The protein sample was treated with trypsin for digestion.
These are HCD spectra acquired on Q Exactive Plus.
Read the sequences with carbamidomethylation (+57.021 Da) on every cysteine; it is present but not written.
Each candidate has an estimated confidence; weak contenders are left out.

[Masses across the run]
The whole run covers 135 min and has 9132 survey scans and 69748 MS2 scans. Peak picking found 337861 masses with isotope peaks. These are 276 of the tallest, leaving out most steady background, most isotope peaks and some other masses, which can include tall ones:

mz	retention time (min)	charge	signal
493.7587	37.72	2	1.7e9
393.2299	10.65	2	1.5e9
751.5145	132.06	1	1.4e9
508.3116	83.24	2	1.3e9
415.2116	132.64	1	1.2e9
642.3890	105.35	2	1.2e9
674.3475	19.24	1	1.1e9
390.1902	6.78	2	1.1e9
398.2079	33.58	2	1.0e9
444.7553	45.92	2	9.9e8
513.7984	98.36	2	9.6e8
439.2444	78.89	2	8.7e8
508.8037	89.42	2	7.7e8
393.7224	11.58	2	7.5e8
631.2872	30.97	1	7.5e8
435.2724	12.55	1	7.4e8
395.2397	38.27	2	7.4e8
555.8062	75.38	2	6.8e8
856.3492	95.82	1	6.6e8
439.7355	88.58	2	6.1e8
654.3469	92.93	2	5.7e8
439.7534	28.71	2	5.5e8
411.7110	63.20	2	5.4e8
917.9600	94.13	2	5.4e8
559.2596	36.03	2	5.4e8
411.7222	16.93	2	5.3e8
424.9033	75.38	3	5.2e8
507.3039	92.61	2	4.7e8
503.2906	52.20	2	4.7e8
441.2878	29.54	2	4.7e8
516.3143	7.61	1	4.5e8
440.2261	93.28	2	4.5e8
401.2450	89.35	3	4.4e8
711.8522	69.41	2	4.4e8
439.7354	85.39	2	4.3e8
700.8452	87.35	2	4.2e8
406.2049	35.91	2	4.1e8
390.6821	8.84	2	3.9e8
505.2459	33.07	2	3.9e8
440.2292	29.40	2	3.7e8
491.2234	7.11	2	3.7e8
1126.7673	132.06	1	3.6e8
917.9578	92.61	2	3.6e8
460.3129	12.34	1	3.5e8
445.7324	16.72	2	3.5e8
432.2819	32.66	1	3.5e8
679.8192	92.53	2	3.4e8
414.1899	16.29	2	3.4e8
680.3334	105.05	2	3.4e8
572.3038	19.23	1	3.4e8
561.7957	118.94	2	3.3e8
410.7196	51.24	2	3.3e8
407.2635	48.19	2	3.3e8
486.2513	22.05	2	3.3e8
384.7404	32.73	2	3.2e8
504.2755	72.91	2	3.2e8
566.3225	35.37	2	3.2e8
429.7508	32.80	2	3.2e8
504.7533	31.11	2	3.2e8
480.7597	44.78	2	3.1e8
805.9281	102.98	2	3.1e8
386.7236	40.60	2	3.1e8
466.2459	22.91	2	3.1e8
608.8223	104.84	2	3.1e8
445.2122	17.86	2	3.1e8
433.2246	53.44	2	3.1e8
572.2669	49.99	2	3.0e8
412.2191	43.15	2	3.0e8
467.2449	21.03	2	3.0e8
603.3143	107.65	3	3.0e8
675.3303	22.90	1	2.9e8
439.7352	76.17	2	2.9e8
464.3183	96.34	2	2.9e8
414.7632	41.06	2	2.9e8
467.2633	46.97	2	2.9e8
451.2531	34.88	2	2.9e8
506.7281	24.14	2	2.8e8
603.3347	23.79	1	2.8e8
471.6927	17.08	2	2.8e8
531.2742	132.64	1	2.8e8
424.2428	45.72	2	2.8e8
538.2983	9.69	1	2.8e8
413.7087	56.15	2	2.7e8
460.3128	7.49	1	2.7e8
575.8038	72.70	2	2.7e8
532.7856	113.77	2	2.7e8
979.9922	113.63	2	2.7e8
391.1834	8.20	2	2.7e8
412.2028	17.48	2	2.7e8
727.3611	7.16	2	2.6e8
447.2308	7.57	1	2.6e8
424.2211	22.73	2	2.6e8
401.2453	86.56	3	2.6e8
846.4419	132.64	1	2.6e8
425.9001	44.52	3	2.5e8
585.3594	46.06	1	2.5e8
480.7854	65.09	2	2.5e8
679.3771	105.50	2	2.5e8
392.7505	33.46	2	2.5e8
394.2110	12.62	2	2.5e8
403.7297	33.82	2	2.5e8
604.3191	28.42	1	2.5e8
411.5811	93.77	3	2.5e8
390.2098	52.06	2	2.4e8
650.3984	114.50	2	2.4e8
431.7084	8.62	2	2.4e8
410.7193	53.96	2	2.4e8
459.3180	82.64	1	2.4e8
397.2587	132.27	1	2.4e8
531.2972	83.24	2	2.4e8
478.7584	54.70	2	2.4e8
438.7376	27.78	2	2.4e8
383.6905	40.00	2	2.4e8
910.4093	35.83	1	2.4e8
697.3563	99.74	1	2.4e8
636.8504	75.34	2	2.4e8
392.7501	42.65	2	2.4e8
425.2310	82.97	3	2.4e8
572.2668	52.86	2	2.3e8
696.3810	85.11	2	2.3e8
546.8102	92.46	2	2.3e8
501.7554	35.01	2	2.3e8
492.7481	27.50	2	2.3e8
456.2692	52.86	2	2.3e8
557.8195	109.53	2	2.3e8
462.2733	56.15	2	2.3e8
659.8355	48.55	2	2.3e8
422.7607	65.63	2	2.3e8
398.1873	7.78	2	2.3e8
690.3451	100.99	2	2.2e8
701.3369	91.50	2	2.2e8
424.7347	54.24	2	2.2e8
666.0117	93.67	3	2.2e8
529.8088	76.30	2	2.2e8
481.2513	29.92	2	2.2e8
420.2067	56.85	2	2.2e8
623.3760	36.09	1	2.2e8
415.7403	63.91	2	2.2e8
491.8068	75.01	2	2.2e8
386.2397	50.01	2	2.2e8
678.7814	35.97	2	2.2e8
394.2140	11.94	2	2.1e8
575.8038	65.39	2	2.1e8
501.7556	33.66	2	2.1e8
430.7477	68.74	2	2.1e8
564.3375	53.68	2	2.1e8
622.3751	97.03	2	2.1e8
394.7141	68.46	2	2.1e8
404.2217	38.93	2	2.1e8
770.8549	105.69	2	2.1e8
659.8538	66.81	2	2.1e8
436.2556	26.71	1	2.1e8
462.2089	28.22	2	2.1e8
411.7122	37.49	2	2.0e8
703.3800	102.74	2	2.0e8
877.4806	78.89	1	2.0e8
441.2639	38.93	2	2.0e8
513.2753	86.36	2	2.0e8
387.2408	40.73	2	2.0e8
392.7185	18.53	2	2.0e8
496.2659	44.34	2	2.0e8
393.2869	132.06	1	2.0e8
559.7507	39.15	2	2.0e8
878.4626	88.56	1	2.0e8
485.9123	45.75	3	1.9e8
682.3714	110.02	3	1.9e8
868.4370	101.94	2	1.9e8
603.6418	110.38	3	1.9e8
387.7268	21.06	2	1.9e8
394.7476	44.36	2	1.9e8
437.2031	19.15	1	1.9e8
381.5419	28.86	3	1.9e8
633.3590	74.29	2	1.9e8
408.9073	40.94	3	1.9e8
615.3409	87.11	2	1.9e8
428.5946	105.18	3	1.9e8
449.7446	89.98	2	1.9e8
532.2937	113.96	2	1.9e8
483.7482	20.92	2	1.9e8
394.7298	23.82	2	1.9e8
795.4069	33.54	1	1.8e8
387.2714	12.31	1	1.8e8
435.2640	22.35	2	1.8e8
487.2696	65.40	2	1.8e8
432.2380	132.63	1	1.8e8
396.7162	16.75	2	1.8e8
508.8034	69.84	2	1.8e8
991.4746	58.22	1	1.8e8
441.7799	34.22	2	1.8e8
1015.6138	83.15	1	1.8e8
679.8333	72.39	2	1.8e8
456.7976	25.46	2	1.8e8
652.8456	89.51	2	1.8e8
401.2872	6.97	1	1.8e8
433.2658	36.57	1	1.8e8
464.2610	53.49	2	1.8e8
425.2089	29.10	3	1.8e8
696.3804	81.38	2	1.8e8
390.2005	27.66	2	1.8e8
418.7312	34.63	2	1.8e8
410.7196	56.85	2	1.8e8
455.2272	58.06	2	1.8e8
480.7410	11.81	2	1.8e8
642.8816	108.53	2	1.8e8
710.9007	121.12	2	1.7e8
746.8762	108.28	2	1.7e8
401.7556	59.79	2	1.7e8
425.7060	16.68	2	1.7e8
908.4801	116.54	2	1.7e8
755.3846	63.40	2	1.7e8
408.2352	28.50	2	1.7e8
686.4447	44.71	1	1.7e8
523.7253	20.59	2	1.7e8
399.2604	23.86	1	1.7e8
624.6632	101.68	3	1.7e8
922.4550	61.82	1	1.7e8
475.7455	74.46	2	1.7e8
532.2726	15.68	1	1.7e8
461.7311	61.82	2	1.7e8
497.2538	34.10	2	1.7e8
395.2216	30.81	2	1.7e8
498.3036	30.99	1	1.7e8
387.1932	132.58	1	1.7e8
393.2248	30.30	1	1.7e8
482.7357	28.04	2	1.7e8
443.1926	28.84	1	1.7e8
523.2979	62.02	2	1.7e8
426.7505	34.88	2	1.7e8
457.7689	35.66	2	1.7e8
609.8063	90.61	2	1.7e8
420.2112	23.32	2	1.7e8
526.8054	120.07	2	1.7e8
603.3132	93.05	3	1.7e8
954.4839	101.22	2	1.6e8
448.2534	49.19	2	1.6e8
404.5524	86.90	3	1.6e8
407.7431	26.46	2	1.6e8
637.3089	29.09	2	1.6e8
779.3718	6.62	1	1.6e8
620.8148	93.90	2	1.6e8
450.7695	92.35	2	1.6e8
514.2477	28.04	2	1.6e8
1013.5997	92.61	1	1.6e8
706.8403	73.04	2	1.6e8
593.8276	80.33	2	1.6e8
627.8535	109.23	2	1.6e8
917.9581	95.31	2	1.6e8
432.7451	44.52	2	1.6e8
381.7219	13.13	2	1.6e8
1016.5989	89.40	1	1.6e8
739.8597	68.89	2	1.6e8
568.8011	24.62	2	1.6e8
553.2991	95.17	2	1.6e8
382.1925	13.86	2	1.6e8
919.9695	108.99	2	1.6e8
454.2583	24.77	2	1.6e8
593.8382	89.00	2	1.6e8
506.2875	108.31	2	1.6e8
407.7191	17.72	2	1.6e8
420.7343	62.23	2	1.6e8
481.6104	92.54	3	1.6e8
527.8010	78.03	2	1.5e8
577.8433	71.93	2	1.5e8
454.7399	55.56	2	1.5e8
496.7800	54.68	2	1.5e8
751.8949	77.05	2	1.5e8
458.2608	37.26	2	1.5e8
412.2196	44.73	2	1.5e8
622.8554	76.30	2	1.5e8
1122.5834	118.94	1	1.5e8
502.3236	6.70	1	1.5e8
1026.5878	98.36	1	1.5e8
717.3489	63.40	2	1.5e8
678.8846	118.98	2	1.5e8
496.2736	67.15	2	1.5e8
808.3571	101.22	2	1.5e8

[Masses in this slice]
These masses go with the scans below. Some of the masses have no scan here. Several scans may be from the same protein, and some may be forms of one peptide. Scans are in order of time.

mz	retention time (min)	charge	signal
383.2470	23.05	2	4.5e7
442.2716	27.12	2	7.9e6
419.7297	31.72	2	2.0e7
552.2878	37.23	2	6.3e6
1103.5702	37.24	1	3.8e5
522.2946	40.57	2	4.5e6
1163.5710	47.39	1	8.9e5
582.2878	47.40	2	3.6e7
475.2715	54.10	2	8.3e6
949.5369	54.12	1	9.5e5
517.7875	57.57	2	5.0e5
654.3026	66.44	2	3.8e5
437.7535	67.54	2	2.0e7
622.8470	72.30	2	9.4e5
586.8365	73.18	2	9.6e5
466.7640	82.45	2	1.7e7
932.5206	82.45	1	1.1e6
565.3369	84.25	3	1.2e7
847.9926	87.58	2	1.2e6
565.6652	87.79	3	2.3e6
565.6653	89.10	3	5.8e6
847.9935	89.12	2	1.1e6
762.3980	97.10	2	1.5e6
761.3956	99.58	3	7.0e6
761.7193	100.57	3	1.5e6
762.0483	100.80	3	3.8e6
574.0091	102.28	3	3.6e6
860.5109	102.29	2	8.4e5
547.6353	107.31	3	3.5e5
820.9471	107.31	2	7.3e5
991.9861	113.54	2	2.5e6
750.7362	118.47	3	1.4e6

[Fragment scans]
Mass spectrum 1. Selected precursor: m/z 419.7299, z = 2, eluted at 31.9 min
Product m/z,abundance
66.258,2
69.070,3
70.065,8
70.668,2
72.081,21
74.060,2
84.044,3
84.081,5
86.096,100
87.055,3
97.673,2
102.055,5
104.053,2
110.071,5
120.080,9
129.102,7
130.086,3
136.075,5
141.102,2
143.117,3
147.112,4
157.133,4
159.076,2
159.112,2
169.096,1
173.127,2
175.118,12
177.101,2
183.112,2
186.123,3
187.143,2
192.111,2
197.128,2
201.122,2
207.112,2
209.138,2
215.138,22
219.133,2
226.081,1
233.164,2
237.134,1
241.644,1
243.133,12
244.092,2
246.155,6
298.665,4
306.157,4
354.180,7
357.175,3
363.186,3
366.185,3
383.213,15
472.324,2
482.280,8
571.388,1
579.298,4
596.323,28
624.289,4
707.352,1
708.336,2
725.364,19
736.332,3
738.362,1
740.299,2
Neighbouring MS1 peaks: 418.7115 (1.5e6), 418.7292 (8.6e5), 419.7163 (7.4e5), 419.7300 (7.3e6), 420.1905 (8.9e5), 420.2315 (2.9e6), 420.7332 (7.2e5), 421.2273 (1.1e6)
What each peak is: 72.081 [immonium V], 84.044 [immonium E-H2O], 86.096 [immonium L/I], 87.055 [immonium N], 102.055 [immonium E], 110.071 [immonium H], 175.118 [y1+], 209.138 [internal VH-CO], 215.138 [a2+], 226.081 [internal EN-H2O], 237.134 [internal VH], 241.644 [y4++], 243.133 [b2+], 244.092 [internal EN], 246.155 [y2+], 298.665 [y5++], 354.180 [y6-H2O++], 357.175 [b3+], 363.186 [y6++], 366.185 [y3-NH3+], 383.213 [y3+], 482.280 [y4+], 579.298 [y5-NH3+], 596.323 [y5+], 707.352 [y6-H2O+], 708.336 [y6-NH3+], 725.364 [y6+]
Putative peptide: IENVHAR
Est. probability: 0.99
Close rivals: none found

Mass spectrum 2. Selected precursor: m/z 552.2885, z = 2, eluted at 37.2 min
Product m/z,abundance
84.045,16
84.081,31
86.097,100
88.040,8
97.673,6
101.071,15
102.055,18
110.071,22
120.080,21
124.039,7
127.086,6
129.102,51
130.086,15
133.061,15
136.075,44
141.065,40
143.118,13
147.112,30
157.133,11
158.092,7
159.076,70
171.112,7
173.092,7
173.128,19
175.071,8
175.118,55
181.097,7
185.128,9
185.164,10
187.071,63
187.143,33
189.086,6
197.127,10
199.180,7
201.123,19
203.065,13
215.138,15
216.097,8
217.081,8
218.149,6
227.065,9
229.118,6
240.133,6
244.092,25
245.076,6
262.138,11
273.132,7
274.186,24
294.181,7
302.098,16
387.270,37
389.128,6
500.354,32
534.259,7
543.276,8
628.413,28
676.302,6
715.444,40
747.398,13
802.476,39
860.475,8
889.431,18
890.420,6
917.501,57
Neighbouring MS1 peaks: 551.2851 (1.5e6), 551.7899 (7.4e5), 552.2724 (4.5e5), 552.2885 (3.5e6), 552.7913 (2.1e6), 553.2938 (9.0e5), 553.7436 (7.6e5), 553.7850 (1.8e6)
What each peak is: 84.045 [immonium E-H2O], 86.097 [immonium L/I], 88.040 [immonium D], 101.071 [immonium Q], 102.055 [immonium E], 158.092 [y1-NH3+], 159.076 [a2+], 175.071 [internal SS], 175.118 [y1+], 187.071 [b2+], 203.065 [internal DS], 216.097 [internal SQ], 217.081 [internal ED-CO], 227.065 [internal ED-H2O], 245.076 [internal ED], 274.186 [y2+], 302.098 [b3+], 387.270 [y3+], 389.128 [b4+], 500.354 [y4+], 543.276 [parent-H2O++], 628.413 [y5+], 715.444 [y6+], 802.476 [y7+], 917.501 [y8+]
Putative peptide: GEDSSQIIVR
Est. probability: 0.99
Close rivals: none found

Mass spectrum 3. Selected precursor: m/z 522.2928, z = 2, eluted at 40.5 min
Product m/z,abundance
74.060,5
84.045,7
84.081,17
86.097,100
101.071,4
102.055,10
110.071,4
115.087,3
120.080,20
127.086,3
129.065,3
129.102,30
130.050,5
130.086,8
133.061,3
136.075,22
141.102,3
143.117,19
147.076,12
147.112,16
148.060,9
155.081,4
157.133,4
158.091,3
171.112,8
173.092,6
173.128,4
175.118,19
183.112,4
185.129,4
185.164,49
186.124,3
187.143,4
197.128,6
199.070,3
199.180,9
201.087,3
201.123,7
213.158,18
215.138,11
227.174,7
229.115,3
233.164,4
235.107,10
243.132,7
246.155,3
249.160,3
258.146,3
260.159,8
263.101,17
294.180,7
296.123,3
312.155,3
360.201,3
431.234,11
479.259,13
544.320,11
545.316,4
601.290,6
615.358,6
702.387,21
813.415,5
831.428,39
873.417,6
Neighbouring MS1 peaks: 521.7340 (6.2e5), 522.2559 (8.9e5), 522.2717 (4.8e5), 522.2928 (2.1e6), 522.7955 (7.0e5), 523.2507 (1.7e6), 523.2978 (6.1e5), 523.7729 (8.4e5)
What each peak is: 84.045 [immonium E-H2O], 86.097 [immonium L/I], 102.055 [immonium E], 157.133 [internal AI-CO], 158.091 [y1-NH3+], 175.118 [y1+], 185.129 [internal AI], 185.164 [a2+], 213.158 [b2+], 215.138 [internal LE-CO], 243.132 [internal LE], 246.155 [y2+], 360.201 [y3+], 431.234 [y4+], 544.320 [y5+], 615.358 [y6+], 702.387 [y7+], 813.415 [y8-H2O+], 831.428 [y8+]
Putative peptide: VLESAIANAR
Est. probability: 0.90
Close rivals: none found

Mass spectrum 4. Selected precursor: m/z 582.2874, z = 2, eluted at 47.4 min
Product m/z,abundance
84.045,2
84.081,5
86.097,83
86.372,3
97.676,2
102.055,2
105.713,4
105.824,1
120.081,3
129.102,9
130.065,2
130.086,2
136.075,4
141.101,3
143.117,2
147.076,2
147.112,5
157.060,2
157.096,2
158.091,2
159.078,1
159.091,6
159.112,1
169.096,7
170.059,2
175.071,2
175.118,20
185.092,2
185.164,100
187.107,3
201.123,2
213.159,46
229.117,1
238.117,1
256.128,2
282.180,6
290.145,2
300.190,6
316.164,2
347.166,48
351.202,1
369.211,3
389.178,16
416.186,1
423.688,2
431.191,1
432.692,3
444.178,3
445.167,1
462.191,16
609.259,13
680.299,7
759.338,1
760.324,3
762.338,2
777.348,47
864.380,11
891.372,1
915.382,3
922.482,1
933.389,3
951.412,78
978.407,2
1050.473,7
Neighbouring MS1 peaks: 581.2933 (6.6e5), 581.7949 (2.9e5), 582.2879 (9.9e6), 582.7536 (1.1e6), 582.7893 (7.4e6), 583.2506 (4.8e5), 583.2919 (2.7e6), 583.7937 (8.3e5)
What each peak is: 86.097 [immonium L/I], 120.081 [immonium F], 141.101 [internal PA-CO], 147.076 [internal SS-CO], 157.060 [internal SS-H2O], 157.096 [internal SP-CO], 158.091 [y1-NH3+], 159.112 [internal VS-CO], 169.096 [internal PA], 175.071 [internal SS], 175.118 [y1+], 185.092 [internal SP], 185.164 [a2+], 187.107 [internal VS], 213.159 [b2+], 238.117 [internal SPA-H2O], 256.128 [internal SPA], 282.180 [b3-H2O+], 290.145 [y2+], 300.190 [b3+], 316.164 [internal PAF], 347.166 [y3+], 369.211 [b4-H2O+], 389.178 [y7++], 423.688 [y8-H2O++], 431.191 [internal PAFN(deam)], 432.692 [y8++], 444.178 [y4-H2O+], 445.167 [y4-NH3+], 462.191 [y4+], 609.259 [y5+], 680.299 [y6+], 759.338 [y7-H2O+], 760.324 [y7-NH3+], 777.348 [y7+], 864.380 [y8+], 951.412 [y9+], 1050.473 [y10+]
Putative peptide: IVSSPAFN(deam)GDR
Est. probability: 0.99
Close rivals: none found

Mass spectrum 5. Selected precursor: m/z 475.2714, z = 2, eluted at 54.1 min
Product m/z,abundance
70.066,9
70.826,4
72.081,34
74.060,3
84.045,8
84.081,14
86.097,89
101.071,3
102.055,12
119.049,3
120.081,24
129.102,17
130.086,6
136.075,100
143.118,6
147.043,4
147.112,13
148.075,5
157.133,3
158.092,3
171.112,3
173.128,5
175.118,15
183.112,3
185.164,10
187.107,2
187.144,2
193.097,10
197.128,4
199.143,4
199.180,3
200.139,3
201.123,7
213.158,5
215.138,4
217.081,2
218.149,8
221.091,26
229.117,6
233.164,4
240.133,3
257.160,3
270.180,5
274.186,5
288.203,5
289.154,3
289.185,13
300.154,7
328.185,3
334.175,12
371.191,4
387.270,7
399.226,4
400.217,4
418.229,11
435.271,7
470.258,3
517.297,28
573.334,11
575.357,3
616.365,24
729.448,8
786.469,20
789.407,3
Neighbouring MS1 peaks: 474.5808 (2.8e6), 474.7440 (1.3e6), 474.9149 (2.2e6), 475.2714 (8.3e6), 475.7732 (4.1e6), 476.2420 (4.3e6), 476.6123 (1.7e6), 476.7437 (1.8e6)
What each peak is: 72.081 [immonium V], 84.045 [immonium E-H2O], 84.081 [immonium K-NH3], 86.097 [immonium L/I], 102.055 [immonium E], 129.102 [y1-H2O+], 130.086 [y1-NH3+], 136.075 [immonium Y], 143.118 [internal GL-CO], 147.112 [y1+], 171.112 [internal GL], 185.164 [internal LV-CO], 193.097 [a2+], 199.143 [internal VV], 200.139 [y2-H2O+], 201.123 [y2-NH3+], 213.158 [internal LV], 218.149 [y2+], 221.091 [b2+], 229.117 [internal VE], 270.180 [internal GLV], 289.185 [y3+], 300.154 [internal VEA], 328.185 [internal VVE], 334.175 [b3+], 371.191 [internal VEAA], 400.217 [y4-H2O+], 418.229 [y4+], 517.297 [y5+], 616.365 [y6+], 729.448 [y7+], 786.469 [y8+]
Putative peptide: YGLVVEAAK
Est. probability: 0.99
Close rivals: none found

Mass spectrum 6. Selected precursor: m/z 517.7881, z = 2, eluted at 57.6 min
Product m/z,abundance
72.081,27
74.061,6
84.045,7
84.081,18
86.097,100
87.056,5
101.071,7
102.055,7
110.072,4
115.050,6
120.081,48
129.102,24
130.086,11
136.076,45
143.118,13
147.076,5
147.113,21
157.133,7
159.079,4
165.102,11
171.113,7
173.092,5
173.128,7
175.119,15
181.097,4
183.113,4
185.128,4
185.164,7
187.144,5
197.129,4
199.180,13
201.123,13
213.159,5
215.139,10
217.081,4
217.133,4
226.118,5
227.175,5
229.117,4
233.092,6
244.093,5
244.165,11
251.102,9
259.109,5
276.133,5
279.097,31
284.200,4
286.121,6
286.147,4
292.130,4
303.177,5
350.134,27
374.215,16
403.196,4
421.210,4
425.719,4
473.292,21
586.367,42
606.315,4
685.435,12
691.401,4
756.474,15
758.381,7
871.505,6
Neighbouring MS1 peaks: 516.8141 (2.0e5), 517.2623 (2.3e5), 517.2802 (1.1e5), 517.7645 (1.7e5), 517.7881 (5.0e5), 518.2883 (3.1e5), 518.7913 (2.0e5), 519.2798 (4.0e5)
What each peak is: 72.081 [immonium V], 86.097 [immonium L/I], 136.076 [immonium Y], 143.118 [internal AV-CO], 171.113 [internal AV], 175.119 [y1+], 185.164 [internal VL-CO], 213.159 [internal VL], 251.102 [a2+], 279.097 [b2+], 286.147 [y3-NH3+], 303.177 [y3+], 350.134 [b3+], 374.215 [y4+], 586.367 [y6+], 685.435 [y7+], 756.474 [y8+], 871.505 [y9+]
Putative peptide: YDAVLVAAGR
Est. probability: 0.90
Close rivals: none found

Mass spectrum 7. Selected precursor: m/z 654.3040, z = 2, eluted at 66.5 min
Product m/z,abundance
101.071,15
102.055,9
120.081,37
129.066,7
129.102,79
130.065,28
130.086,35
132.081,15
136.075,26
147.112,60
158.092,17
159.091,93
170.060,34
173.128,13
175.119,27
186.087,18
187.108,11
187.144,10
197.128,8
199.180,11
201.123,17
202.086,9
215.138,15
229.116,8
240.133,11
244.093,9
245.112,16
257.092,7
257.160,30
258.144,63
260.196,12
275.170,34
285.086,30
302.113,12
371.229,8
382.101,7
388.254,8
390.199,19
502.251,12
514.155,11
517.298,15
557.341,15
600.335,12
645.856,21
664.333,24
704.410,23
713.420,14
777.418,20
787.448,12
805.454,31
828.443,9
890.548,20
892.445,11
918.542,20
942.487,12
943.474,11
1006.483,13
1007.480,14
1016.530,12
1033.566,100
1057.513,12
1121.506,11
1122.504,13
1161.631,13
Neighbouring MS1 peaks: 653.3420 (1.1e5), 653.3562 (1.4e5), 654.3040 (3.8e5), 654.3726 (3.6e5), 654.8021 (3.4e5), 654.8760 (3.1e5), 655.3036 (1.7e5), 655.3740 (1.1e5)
What each peak is: 101.071 [immonium Q], 102.055 [immonium E], 129.102 [y1-H2O+], 130.086 [y1-NH3+], 147.112 [y1+], 159.091 [immonium W], 260.196 [y2+], 302.113 [b2+], 371.229 [y3-NH3+], 388.254 [y3+], 514.155 [b4-NH3+], 517.298 [y4+], 600.335 [y5-CH4SO+], 664.333 [y5+], 713.420 [y6-CH4SO+], 777.418 [y6+], 828.443 [y7-CH4SO+], 892.445 [y7+], 942.487 [y8-CH4SO+], 1006.483 [y8+], 1007.480 [y8+ isotope], 1057.513 [y9-CH4SO+], 1121.506 [y9+], 1122.504 [y9+ isotope]
Putative peptide: WDNDLM(ox)EQLK
Est. probability: 0.90
Close rivals: none found

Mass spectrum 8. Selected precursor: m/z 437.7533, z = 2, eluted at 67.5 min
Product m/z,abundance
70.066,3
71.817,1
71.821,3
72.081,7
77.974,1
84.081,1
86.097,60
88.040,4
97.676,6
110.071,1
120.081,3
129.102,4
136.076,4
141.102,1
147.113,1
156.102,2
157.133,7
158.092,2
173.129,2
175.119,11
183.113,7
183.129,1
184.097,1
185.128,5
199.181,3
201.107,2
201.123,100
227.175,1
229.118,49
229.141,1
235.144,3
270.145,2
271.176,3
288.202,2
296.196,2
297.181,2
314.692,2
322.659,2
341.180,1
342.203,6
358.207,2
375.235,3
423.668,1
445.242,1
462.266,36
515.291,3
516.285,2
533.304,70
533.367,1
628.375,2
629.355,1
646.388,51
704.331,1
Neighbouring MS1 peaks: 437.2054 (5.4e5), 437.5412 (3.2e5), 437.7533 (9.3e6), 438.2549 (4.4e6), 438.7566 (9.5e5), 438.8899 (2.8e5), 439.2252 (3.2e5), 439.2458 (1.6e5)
What each peak is: 86.097 [immonium L/I], 88.040 [a1+], 157.133 [internal LA-CO], 158.092 [y1-NH3+], 175.119 [y1+], 185.128 [internal LA], 199.181 [internal LL-CO], 201.123 [a2+], 227.175 [internal LL], 229.118 [b2+], 271.176 [y2-NH3+], 288.202 [y2+], 314.692 [y6-H2O++], 342.203 [b3+], 358.207 [y3-NH3+], 375.235 [y3+], 445.242 [y4-NH3+], 462.266 [y4+], 515.291 [y5-H2O+], 533.304 [y5+], 628.375 [y6-H2O+], 629.355 [y6-NH3+], 646.388 [y6+]
Putative peptide: DLLASSLR
Est. probability: 0.99
Close rivals: none found

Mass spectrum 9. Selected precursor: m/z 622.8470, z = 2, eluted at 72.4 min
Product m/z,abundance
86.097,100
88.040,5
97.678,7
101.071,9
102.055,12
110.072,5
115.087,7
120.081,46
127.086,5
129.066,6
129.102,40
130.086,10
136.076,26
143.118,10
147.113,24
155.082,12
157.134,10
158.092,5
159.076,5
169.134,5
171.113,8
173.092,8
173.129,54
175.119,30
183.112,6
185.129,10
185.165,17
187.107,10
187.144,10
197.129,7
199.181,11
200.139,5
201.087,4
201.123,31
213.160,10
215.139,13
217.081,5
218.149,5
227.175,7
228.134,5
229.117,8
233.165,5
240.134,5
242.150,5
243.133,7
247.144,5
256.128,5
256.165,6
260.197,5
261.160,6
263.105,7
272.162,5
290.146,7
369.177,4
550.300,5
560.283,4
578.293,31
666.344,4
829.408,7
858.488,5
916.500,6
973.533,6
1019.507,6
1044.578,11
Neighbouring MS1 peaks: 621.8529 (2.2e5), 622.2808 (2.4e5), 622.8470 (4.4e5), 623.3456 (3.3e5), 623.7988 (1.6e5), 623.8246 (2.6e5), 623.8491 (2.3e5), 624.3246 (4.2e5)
What each peak is: 86.097 [immonium L/I], 88.040 [immonium D], 129.102 [y1-H2O+], 130.086 [y1-NH3+], 147.113 [y1+], 173.129 [a2+], 183.112 [b2-H2O+], 200.139 [y2-H2O+], 201.123 [b2+], 218.149 [y2+], 242.150 [internal IAG], 256.165 [internal LAA], 272.162 [b3+], 916.500 [y10+], 973.533 [y11+], 1044.578 [y12+]
Putative peptide: SIAGGGDTLAAIAK
Est. probability: 0.75
Close rivals: none found

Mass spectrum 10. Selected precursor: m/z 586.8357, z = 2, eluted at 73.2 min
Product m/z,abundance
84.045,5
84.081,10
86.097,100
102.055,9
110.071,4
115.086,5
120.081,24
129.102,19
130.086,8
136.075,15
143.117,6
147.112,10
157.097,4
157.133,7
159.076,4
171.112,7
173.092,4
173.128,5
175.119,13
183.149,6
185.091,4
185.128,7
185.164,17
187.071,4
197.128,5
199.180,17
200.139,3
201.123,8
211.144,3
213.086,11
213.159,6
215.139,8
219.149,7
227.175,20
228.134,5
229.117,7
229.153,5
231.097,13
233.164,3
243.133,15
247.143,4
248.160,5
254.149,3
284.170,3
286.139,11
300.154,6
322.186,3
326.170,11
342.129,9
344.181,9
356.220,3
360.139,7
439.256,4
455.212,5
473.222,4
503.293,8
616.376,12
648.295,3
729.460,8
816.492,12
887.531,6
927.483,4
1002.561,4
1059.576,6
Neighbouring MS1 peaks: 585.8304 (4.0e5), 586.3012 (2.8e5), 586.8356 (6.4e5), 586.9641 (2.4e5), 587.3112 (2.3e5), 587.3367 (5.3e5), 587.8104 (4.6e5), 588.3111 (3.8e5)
What each peak is: 84.045 [immonium Q-NH3], 86.097 [immonium L/I], 143.117 [a2+], 171.112 [b2+], 175.119 [y1+], 286.139 [b3+], 503.293 [y4+], 616.376 [y5+], 729.460 [y6+], 816.492 [y7+], 887.531 [y8+], 1002.561 [y9+], 1059.576 [y10+]
Putative peptide: LGDASLIQTVR
Est. probability: 0.99
Close rivals: none found

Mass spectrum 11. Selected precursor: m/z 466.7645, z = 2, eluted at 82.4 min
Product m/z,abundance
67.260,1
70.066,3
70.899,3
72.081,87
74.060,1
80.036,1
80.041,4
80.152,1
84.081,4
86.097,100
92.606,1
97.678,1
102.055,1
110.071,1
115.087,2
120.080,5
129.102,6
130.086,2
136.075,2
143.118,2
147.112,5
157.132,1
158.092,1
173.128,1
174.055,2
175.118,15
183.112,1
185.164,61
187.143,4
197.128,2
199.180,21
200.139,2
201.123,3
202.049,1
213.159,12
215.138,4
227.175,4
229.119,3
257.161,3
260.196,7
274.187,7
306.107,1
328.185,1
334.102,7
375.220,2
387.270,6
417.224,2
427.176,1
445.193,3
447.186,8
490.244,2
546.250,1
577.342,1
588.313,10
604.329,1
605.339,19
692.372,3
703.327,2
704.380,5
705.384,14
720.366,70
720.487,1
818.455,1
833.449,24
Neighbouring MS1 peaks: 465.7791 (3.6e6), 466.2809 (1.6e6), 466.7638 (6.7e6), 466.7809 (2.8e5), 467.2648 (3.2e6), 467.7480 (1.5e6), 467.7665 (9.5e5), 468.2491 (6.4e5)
What each peak is: 72.081 [immonium V], 86.097 [immonium L/I], 158.092 [y1-NH3+], 175.118 [y1+], 185.164 [a2+], 201.123 [internal LD-CO], 213.159 [b2+], 229.119 [internal LD], 257.161 [y2-NH3+], 274.187 [y2+], 306.107 [internal DW(diox)-CO], 328.185 [b3+], 334.102 [internal DW(diox)], 387.270 [y3+], 417.224 [y6++], 447.186 [internal LDW(diox)], 546.250 [b4+], 588.313 [y4-NH3+], 605.339 [y4+], 720.366 [y5+], 833.449 [y6+]
Putative peptide: VLDW(diox)IVR
Est. probability: 0.90
Close rivals: none found

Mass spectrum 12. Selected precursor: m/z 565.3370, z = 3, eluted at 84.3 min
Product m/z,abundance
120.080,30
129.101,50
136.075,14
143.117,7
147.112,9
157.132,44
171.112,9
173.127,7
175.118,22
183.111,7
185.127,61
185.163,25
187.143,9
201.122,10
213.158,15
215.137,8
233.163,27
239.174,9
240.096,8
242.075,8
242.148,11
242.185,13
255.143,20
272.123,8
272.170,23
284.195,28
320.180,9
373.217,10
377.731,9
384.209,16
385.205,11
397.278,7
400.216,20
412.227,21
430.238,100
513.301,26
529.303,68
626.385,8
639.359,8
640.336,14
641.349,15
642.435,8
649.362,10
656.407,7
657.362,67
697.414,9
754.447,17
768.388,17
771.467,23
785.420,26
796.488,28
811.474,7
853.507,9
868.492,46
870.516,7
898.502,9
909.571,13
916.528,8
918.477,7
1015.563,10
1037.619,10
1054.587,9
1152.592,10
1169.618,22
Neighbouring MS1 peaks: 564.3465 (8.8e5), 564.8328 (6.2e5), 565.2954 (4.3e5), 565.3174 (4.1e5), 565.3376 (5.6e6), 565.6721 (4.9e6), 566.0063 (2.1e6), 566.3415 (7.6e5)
What each peak is: 143.117 [internal AV-CO], 157.132 [a2+], 171.112 [internal AV], 175.118 [y1+], 185.127 [b2+], 185.163 [internal VL-CO], 213.158 [internal VL], 242.148 [internal LQ], 242.185 [internal LK], 255.143 [y2-NH3+], 272.123 [internal DGV], 272.170 [y2+], 284.195 [b3+], 320.180 [y6-H2O++], 373.217 [y3+], 384.209 [y7-H2O++], 385.205 [internal DGVL], 397.278 [b4+], 400.216 [internal KDGV], 412.227 [y4-H2O+], 430.238 [y4+], 529.303 [y5+], 639.359 [y6-H2O+], 640.336 [y6-NH3+], 649.362 [y12++], 657.362 [y6+], 697.414 [b7+], 768.388 [y7-NH3+], 785.420 [y7+], 796.488 [b8+], 898.502 [y8+], 909.571 [b9+], 1037.619 [b10+], 1054.587 [y10+], 1152.592 [y11-NH3+], 1169.618 [y11+]
Putative peptide: IAVLKDGVLQQVGTPR
Est. probability: 0.99
Close rivals: none found

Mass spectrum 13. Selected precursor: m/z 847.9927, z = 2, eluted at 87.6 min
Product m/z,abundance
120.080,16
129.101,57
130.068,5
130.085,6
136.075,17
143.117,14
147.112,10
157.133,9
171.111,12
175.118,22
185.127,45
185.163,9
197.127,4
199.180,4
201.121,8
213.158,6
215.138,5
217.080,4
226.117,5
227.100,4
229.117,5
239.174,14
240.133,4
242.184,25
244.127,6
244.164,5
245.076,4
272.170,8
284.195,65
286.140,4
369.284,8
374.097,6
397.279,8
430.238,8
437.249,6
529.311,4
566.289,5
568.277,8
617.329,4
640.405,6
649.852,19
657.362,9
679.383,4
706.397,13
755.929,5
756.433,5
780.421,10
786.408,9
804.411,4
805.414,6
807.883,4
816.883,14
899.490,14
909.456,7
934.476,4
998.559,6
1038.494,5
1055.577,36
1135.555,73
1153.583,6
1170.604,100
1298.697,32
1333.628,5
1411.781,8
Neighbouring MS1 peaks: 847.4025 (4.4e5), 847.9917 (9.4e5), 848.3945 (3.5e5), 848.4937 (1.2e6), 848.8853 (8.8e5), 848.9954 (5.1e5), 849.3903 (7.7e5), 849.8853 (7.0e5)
Relative to scan 12, the neutral mass is about 0.98 Da heavier. Recurring here: scan 12's b2+, b3+, b4+, y1+, y2+, y4+, y5+ and y6+. Shifted by that mass, divided by the ion's charge: that scan's y7+ to 786.408, y8+ to 899.490, y10+ to 1055.577, y11+ to 1170.604, y12++ to 649.852.
What each peak is: 143.117 [internal AV-CO], 157.133 [a2+], 171.111 [internal AV], 175.118 [y1+], 185.127 [b2+], 185.163 [internal VL-CO], 213.158 [internal VL], 242.184 [internal LK], 244.127 [internal KD], 272.170 [y2+], 284.195 [b3+], 369.284 [a4+], 397.279 [b4+], 430.238 [y4+], 529.311 [y5+], 640.405 [b6+], 649.852 [y12++], 657.362 [y6+], 706.397 [y13++], 755.929 [y14++], 756.433 [y14++ isotope], 786.408 [y7+], 899.490 [y8+], 998.559 [y9+], 1055.577 [y10+], 1153.583 [y11-NH3+], 1170.604 [y11+], 1298.697 [y12+], 1411.781 [y13+]
Putative peptide: IAVLKDGVLQ(deam)QVGTPR
Est. probability: 0.95
Close rivals: none found

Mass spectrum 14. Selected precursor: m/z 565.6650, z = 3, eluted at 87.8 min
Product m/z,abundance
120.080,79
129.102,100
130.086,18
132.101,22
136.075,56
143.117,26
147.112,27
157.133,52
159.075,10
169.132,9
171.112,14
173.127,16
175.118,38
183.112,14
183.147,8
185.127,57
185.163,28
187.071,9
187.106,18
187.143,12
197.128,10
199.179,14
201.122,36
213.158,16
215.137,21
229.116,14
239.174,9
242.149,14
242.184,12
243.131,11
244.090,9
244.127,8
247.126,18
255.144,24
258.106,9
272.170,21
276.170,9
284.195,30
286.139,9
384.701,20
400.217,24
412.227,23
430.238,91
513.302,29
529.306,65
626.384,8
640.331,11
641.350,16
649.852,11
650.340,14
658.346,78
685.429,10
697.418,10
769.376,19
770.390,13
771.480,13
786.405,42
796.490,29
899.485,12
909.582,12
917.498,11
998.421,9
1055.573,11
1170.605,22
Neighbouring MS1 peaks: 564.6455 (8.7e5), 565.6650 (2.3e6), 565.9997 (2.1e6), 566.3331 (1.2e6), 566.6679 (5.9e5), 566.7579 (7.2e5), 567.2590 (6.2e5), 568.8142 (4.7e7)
Same neutral mass as scan 13, at another charge and at about the same time. A modification may sit on another residue here, which would move the fragments between the two sites. Shared peaks include that scan's y2+, y4+, y5+, y7+, y8+, y10+, y11+ and y12++.
What each peak is: 143.117 [internal AV-CO], 157.133 [a2+], 159.075 [internal GT], 171.112 [internal AV], 175.118 [y1+], 185.127 [b2+], 185.163 [internal VL-CO], 201.122 [internal Q(deam)V-CO], 213.158 [internal VL], 229.116 [internal Q(deam)V], 242.149 [internal LQ], 242.184 [internal LK], 244.127 [internal KD], 255.144 [y2-NH3+], 258.106 [internal QQ(deam)], 272.170 [y2+], 284.195 [b3+], 286.139 [internal Q(deam)VG], 384.701 [y7-H2O++], 400.217 [internal KDGV], 412.227 [y4-H2O+], 430.238 [y4+], 529.306 [y5+], 640.331 [y6-H2O+], 649.852 [y12++], 658.346 [y6+], 697.418 [b7+], 769.376 [y7-NH3+], 786.405 [y7+], 796.490 [b8+], 899.485 [y8+], 1055.573 [y10+], 1170.605 [y11+]
Putative peptide: IAVLKDGVLQQ(deam)VGTPR
Est. probability: 0.99
Close rivals: none found

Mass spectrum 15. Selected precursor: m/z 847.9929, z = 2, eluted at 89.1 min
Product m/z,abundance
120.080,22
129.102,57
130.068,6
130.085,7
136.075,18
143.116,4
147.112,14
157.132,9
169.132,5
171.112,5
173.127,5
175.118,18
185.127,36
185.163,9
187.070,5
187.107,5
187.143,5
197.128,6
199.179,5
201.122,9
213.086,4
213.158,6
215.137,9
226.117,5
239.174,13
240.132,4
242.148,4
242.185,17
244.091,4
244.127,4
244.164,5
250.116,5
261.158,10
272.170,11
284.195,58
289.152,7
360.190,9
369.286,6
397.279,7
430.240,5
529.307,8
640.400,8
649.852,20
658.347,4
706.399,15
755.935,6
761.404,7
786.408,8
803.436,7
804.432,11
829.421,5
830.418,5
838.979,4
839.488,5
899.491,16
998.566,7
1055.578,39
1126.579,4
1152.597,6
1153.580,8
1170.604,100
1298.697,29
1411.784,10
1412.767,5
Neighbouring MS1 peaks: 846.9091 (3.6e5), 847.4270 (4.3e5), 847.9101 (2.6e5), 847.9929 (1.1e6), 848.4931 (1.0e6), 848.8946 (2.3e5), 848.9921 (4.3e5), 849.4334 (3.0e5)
The same precursor as scan 13, but 2 min later. A modification may sit on another residue here, which would move the fragments between the two sites. Shared peaks include scan 13's y9+, y10+, y11+, y12+, y12++, y13+, y13++ and y14++.
What each peak is: 143.116 [internal AV-CO], 157.132 [a2+], 171.112 [internal AV], 175.118 [y1+], 185.127 [b2+], 185.163 [internal VL-CO], 213.158 [internal VL], 242.148 [internal LQ], 242.185 [internal LK], 244.127 [internal KD], 272.170 [y2+], 284.195 [b3+], 369.286 [a4+], 397.279 [b4+], 430.240 [y4+], 529.307 [y5+], 640.400 [b6+], 649.852 [y12++], 658.347 [y6+], 706.399 [y13++], 755.935 [y14++], 786.408 [y7+], 838.979 [parent-H2O++], 839.488 [parent-H2O++ isotope], 899.491 [y8+], 998.566 [y9+], 1055.578 [y10+], 1152.597 [y11-H2O+], 1153.580 [y11-NH3+], 1170.604 [y11+], 1298.697 [y12+], 1411.784 [y13+]
Putative peptide: IAVLKDGVLQQ(deam)VGTPR
Est. probability: 0.90
Close rivals: IAVLKDGVLQ(deam)QVGTPR (prob. 0.05)
Positional isomers that this scan does not fully resolve.

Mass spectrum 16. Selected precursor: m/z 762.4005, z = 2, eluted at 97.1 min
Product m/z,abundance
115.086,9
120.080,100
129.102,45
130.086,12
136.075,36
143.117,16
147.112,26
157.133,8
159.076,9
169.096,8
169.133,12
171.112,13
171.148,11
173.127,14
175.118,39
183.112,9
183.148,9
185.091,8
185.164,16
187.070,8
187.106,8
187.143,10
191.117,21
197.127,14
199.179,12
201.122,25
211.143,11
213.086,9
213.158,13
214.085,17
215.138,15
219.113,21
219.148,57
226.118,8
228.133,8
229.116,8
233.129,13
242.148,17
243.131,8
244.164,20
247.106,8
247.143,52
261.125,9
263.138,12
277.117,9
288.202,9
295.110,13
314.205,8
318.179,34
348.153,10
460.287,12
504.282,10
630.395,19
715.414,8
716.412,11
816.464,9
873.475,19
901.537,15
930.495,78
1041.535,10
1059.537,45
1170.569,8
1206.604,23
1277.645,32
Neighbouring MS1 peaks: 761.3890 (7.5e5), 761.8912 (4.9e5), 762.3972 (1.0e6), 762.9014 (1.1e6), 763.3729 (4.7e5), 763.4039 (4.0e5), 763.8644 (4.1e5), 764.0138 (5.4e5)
What each peak is: 120.080 [immonium F], 143.117 [internal VA-CO], 159.076 [internal EG-CO], 171.112 [internal VA], 175.118 [y1+], 187.070 [internal EG], 187.143 [internal IT-CO], 191.117 [internal AF-CO], 197.127 [internal IT-H2O], 215.138 [internal IT], 219.113 [internal AF], 219.148 [a2+], 247.143 [b2+], 277.117 [internal FE], 288.202 [y2+], 318.179 [b3+], 348.153 [internal AFE], 460.287 [y4+], 630.395 [y6+], 873.475 [y9+], 930.495 [y10+], 1041.535 [y11-H2O+], 1059.537 [y11+], 1206.604 [y12+], 1277.645 [y13+]
Putative peptide: FVAFEGGGEGITALR
Est. probability: 0.90
Close rivals: none found

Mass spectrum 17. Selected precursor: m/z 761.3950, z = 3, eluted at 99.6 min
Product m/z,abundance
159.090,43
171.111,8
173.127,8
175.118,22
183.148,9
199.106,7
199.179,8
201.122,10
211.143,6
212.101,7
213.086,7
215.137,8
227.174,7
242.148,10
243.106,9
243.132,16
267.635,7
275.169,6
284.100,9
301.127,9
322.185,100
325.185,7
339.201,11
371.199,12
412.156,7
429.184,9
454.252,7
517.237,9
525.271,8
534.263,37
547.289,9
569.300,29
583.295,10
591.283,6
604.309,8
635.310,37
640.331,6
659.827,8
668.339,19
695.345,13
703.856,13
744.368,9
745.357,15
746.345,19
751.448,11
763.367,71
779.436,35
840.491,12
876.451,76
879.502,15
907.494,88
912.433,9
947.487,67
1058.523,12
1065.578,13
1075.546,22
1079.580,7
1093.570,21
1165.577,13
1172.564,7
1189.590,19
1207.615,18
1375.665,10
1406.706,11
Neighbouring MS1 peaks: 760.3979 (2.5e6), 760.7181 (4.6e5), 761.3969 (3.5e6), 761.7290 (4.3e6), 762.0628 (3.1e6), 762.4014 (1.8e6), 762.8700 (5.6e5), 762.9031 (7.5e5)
What each peak is: 159.090 [immonium W], 171.111 [internal PT-CO], 175.118 [y1+], 183.148 [internal PL-CO], 199.106 [internal PT], 211.143 [internal PL], 213.086 [internal PD], 242.148 [internal LQ], 243.106 [internal NQ], 267.635 [y4++], 301.127 [internal WN], 322.185 [y2+], 339.201 [internal PLQ], 371.199 [b3+], 429.184 [internal QWN], 454.252 [b8++], 517.237 [y4-NH3+], 534.263 [y4+], 547.289 [b9++], 569.300 [b5+], 604.309 [b10++], 635.310 [y5+], 659.827 [b11-NH3++], 668.339 [b11++], 695.345 [b12-NH3++], 703.856 [b12++], 745.357 [y6-H2O+], 746.345 [y6-NH3+], 763.367 [y6+], 779.436 [b7+], 876.451 [y7+], 879.502 [a8+], 907.494 [b8+], 947.487 [y8+], 1058.523 [y9-NH3+], 1065.578 [a9+], 1075.546 [y9+], 1093.570 [b9+], 1172.564 [y10-NH3+], 1189.590 [y10+], 1207.615 [b10+], 1375.665 [y11+], 1406.706 [b12+]
Putative peptide: VDRPTPLQWNQAIQTPDFR
Est. probability: 0.99
Close rivals: none found

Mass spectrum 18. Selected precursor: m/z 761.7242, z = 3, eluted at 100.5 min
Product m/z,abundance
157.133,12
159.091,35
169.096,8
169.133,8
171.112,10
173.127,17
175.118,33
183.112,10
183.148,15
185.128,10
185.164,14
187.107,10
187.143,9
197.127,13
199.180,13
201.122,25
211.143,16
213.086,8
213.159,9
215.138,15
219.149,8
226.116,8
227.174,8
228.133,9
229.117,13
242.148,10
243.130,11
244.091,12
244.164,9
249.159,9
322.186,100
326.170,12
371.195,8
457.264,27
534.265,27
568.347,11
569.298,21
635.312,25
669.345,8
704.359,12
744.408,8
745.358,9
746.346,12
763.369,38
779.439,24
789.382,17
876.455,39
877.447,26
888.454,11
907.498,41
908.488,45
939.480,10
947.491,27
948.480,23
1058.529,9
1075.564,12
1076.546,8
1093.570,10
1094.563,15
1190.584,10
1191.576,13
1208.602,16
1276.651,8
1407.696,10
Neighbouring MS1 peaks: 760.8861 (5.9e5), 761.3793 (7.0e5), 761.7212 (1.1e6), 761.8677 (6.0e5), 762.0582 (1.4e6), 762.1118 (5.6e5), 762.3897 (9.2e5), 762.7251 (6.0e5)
Compared with scan 17, the neutral mass is about 0.99 Da heavier. Shared peaks include that scan's b9+, y1+, y2+, y4+, y5+, y6+, y7+ and y8+. Shifted by that mass, divided by the ion's charge: that scan's b10+ to 1208.602, b12+ to 1407.696, b12++ to 704.359, y10+ to 1190.584.
What each peak is: 157.133 [internal AI-CO], 159.091 [immonium W], 175.118 [y1+], 183.148 [internal PL-CO], 185.128 [internal AI], 187.107 [a2+], 211.143 [internal PL], 213.086 [internal PD], 226.116 [b4-NH3++], 242.148 [internal LQ], 244.091 [internal N(deam)Q], 322.186 [y2+], 534.265 [y4+], 569.298 [b5+], 635.312 [y5+], 704.359 [b12++], 745.358 [y6-H2O+], 746.346 [y6-NH3+], 763.369 [y6+], 779.439 [b7+], 876.455 [y7+], 907.498 [b8+], 947.491 [y8+], 1058.529 [y9-NH3+], 1076.546 [b9-NH3+], 1093.570 [b9+], 1190.584 [y10+], 1191.576 [b10-NH3+], 1208.602 [b10+], 1407.696 [b12+]
Putative peptide: VDRPTPLQWN(deam)QAIQTPDFR
Est. probability: 0.90
Close rivals: VDRPTPLQ(deam)WNQAIQTPDFR (prob. 0.05)
Positional isomers that this scan does not fully resolve.

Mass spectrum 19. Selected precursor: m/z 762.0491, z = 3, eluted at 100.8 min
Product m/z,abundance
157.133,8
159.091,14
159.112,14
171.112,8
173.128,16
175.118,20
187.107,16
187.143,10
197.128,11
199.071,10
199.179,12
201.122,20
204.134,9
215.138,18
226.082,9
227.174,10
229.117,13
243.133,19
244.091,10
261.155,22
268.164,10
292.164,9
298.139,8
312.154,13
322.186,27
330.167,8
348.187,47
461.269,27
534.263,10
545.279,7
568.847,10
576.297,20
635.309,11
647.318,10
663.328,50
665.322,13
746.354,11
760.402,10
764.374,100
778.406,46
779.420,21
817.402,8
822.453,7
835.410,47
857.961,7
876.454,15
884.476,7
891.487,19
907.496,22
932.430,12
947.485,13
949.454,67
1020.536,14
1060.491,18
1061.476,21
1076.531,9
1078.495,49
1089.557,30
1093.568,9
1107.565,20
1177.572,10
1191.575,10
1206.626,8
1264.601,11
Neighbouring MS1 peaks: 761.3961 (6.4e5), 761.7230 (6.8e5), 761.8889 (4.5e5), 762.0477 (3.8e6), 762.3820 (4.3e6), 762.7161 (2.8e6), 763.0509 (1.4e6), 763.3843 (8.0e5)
Compared with scan 18, the neutral mass is about 0.97 Da heavier. The peaks in common include scan 18's b8+, b9+, y1+, y2+, y4+, y5+, y7+ and y8+. Moved by the same mass: that scan's y10+ to 1191.575.
What each peak is: 159.091 [immonium W], 175.118 [y1+], 187.107 [a2+], 322.186 [y2+], 534.263 [y4+], 635.309 [y5+], 876.454 [y7+], 907.496 [b8+], 947.485 [y8+], 1076.531 [y9+], 1093.568 [b9+], 1191.575 [y10+]
Putative peptide: VDRPTPLQWN(deam)Q(deam)AIQTPDFR
Est. probability: 0.95
Close rivals: none found

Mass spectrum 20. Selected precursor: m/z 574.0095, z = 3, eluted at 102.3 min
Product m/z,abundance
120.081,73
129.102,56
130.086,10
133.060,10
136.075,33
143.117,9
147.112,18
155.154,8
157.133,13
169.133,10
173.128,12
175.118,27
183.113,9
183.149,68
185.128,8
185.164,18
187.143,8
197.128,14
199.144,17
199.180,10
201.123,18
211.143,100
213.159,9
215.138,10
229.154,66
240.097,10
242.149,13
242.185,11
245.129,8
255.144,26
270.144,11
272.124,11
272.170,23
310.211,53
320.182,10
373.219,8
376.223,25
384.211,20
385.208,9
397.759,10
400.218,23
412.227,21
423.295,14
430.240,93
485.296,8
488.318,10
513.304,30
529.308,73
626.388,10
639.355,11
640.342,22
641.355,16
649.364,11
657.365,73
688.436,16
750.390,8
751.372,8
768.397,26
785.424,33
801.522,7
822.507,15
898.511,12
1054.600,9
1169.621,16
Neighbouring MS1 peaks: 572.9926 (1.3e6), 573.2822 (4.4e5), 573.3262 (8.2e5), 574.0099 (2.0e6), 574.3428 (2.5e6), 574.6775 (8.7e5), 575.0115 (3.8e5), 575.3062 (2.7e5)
Relative to scan 12, the neutral mass is about 26.02 Da heavier. Recurring here: that scan's y4+, y5+, y6+, y7+, y8+, y10+, y11+ and y12++. Moved by the same mass: scan 12's b2+ to 211.143, b3+ to 310.211, b4+ to 423.295, b8+ to 822.507.
What each peak is: 175.118 [y1+], 183.149 [a2+], 185.164 [internal VL-CO], 211.143 [b2+], 213.159 [internal VL], 242.149 [internal LQ], 242.185 [internal LK], 255.144 [y2-NH3+], 272.124 [internal DGV], 272.170 [y2+], 310.211 [b3+], 320.182 [y6-H2O++], 373.219 [y3+], 384.211 [y7-H2O++], 385.208 [internal DGVL], 400.218 [internal KDGV], 412.227 [y4-H2O+], 423.295 [b4+], 430.240 [y4+], 529.308 [y5+], 639.355 [y6-H2O+], 640.342 [y6-NH3+], 649.364 [y12++], 657.365 [y6+], 768.397 [y7-NH3+], 785.424 [y7+], 822.507 [b8+], 898.511 [y8+], 1054.600 [y10+], 1169.621 [y11+]
Putative peptide: (+26)-IAVLKDGVLQQVGTPR
Est. probability: 0.90
Close rivals: none found

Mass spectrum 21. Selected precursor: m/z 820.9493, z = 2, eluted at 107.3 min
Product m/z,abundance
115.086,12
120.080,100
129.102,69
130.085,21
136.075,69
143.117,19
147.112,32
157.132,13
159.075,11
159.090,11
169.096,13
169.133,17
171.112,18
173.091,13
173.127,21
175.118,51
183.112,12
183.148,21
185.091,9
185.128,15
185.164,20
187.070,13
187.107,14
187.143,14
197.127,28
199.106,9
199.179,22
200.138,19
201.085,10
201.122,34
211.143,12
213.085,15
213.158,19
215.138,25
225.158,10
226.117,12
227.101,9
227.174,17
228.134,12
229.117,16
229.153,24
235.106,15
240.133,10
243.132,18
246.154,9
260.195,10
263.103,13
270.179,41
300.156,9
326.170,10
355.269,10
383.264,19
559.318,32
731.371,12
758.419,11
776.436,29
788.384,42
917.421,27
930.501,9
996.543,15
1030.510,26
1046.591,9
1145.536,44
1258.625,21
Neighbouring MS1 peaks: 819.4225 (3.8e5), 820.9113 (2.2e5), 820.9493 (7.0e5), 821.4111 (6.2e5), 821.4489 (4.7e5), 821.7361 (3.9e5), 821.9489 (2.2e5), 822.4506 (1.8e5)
What each peak is: 143.117 [a2+], 171.112 [b2+], 175.118 [y1+], 246.154 [y2+], 270.179 [b3+], 300.156 [internal LEG], 355.269 [a4+], 383.264 [b4+], 559.318 [y5+], 731.371 [y7+], 788.384 [y8+], 917.421 [y9+], 1030.510 [y10+], 1145.536 [y11+], 1258.625 [y12+]
Putative peptide: IGVLIDLEGGDEALAR
Est. probability: 0.99
Close rivals: none found

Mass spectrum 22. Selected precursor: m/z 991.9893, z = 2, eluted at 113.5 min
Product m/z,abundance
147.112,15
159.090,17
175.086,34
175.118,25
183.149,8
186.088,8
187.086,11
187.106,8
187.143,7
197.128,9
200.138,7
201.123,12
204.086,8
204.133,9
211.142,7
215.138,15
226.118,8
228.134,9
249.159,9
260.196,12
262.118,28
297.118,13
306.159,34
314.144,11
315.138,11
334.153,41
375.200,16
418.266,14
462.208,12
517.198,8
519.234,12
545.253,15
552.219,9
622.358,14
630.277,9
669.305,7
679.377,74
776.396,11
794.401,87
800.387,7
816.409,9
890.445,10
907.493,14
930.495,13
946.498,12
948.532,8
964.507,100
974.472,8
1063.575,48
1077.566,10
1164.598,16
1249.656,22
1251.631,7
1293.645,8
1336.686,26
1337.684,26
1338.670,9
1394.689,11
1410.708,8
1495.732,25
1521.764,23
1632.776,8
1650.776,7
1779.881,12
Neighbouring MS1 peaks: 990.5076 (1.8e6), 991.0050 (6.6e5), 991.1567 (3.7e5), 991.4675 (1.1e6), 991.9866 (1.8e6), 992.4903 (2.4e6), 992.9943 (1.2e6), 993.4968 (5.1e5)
What each peak is: 147.112 [y1+], 159.090 [immonium W], 186.088 [internal QG], 187.143 [internal TI-CO], 197.128 [internal TI-H2O], 215.138 [internal TI], 260.196 [y2+], 262.118 [internal GGF], 306.159 [a2+], 314.144 [internal QGQ], 334.153 [b2+], 418.266 [y4+], 462.208 [b3+], 519.234 [b4+], 622.358 [y6+], 679.377 [y7+], 776.396 [y8-H2O+], 794.401 [y8+], 816.409 [y16-H2O++], 907.493 [y9+], 946.498 [y10-H2O+], 964.507 [y10+], 1063.575 [y11+], 1249.656 [y12+], 1336.686 [y13+], 1337.684 [y13+ isotope], 1521.764 [y15+]
Putative peptide: FWQGQSWVGLDGGFGTIK
Est. probability: 0.99
Close rivals: none found

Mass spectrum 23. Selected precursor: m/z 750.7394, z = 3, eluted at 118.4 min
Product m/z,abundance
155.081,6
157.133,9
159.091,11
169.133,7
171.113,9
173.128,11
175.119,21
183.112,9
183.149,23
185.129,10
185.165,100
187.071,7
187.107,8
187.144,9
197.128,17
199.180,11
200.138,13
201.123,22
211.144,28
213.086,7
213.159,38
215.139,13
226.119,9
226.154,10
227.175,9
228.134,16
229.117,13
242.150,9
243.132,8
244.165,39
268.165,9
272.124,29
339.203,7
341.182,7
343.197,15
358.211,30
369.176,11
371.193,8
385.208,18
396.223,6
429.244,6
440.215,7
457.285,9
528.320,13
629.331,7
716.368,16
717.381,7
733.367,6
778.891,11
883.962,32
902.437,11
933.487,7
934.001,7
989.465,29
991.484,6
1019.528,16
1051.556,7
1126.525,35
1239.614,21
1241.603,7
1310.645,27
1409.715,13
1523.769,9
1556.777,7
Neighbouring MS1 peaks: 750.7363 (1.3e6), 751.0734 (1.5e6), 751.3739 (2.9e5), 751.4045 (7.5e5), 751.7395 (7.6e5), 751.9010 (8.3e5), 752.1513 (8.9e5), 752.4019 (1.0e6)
What each peak is: 157.133 [internal AL-CO], 159.091 [immonium W], 169.133 [internal VP-CO], 171.113 [internal VA], 183.149 [internal PI-CO], 185.129 [internal AL], 185.165 [a2+], 187.071 [internal AD], 197.128 [internal VP], 211.144 [internal PI], 213.159 [b2+], 226.154 [y2-H2O+], 244.165 [y2+], 272.124 [internal VGD], 341.182 [y3-NH3+], 358.211 [y3+], 369.176 [internal GDVP], 371.193 [internal VGDV], 385.208 [b4+], 429.244 [y4+], 528.320 [internal PIFVA], 716.368 [y6+], 778.891 [y14++], 883.962 [y16++], 902.437 [y8+], 933.487 [y17++], 989.465 [y9+], 1019.528 [y19++], 1126.525 [y10+], 1239.614 [y11+], 1310.645 [y12+], 1409.715 [y13+], 1556.777 [y14+]
Putative peptide: IVGDVPIFVALHSADTWANPK
Est. probability: 0.90
Close rivals: none found

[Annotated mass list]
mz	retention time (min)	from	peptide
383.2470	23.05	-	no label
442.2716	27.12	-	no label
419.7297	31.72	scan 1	IENVHAR
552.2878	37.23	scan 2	GEDSSQIIVR
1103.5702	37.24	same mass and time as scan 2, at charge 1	GEDSSQIIVR
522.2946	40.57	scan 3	VLESAIANAR
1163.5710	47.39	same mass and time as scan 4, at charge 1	IVSSPAFN(deam)GDR
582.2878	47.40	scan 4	IVSSPAFN(deam)GDR
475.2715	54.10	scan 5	YGLVVEAAK
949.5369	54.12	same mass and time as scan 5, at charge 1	YGLVVEAAK
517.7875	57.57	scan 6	YDAVLVAAGR
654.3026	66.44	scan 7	WDNDLM(ox)EQLK
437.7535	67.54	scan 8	DLLASSLR
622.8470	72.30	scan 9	SIAGGGDTLAAIAK (uncertain)
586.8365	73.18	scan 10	LGDASLIQTVR
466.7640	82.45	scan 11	VLDW(diox)IVR
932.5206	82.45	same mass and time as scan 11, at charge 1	VLDW(diox)IVR
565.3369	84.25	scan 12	IAVLKDGVLQQVGTPR
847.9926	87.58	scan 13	IAVLKDGVLQ(deam)QVGTPR
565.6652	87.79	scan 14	IAVLKDGVLQQ(deam)VGTPR
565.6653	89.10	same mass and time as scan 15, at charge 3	IAVLKDGVLQQ(deam)VGTPR (site uncertain)
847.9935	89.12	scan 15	IAVLKDGVLQQ(deam)VGTPR (site uncertain)
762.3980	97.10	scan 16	FVAFEGGGEGITALR
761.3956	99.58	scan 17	VDRPTPLQWNQAIQTPDFR
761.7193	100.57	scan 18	VDRPTPLQWN(deam)QAIQTPDFR (site uncertain)
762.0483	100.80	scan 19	VDRPTPLQWN(deam)Q(deam)AIQTPDFR
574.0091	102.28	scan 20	(+26)-IAVLKDGVLQQVGTPR
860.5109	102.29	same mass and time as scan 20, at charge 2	(+26)-IAVLKDGVLQQVGTPR
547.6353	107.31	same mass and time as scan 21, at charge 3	IGVLIDLEGGDEALAR
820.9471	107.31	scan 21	IGVLIDLEGGDEALAR
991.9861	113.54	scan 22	FWQGQSWVGLDGGFGTIK
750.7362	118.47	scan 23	IVGDVPIFVALHSADTWANPK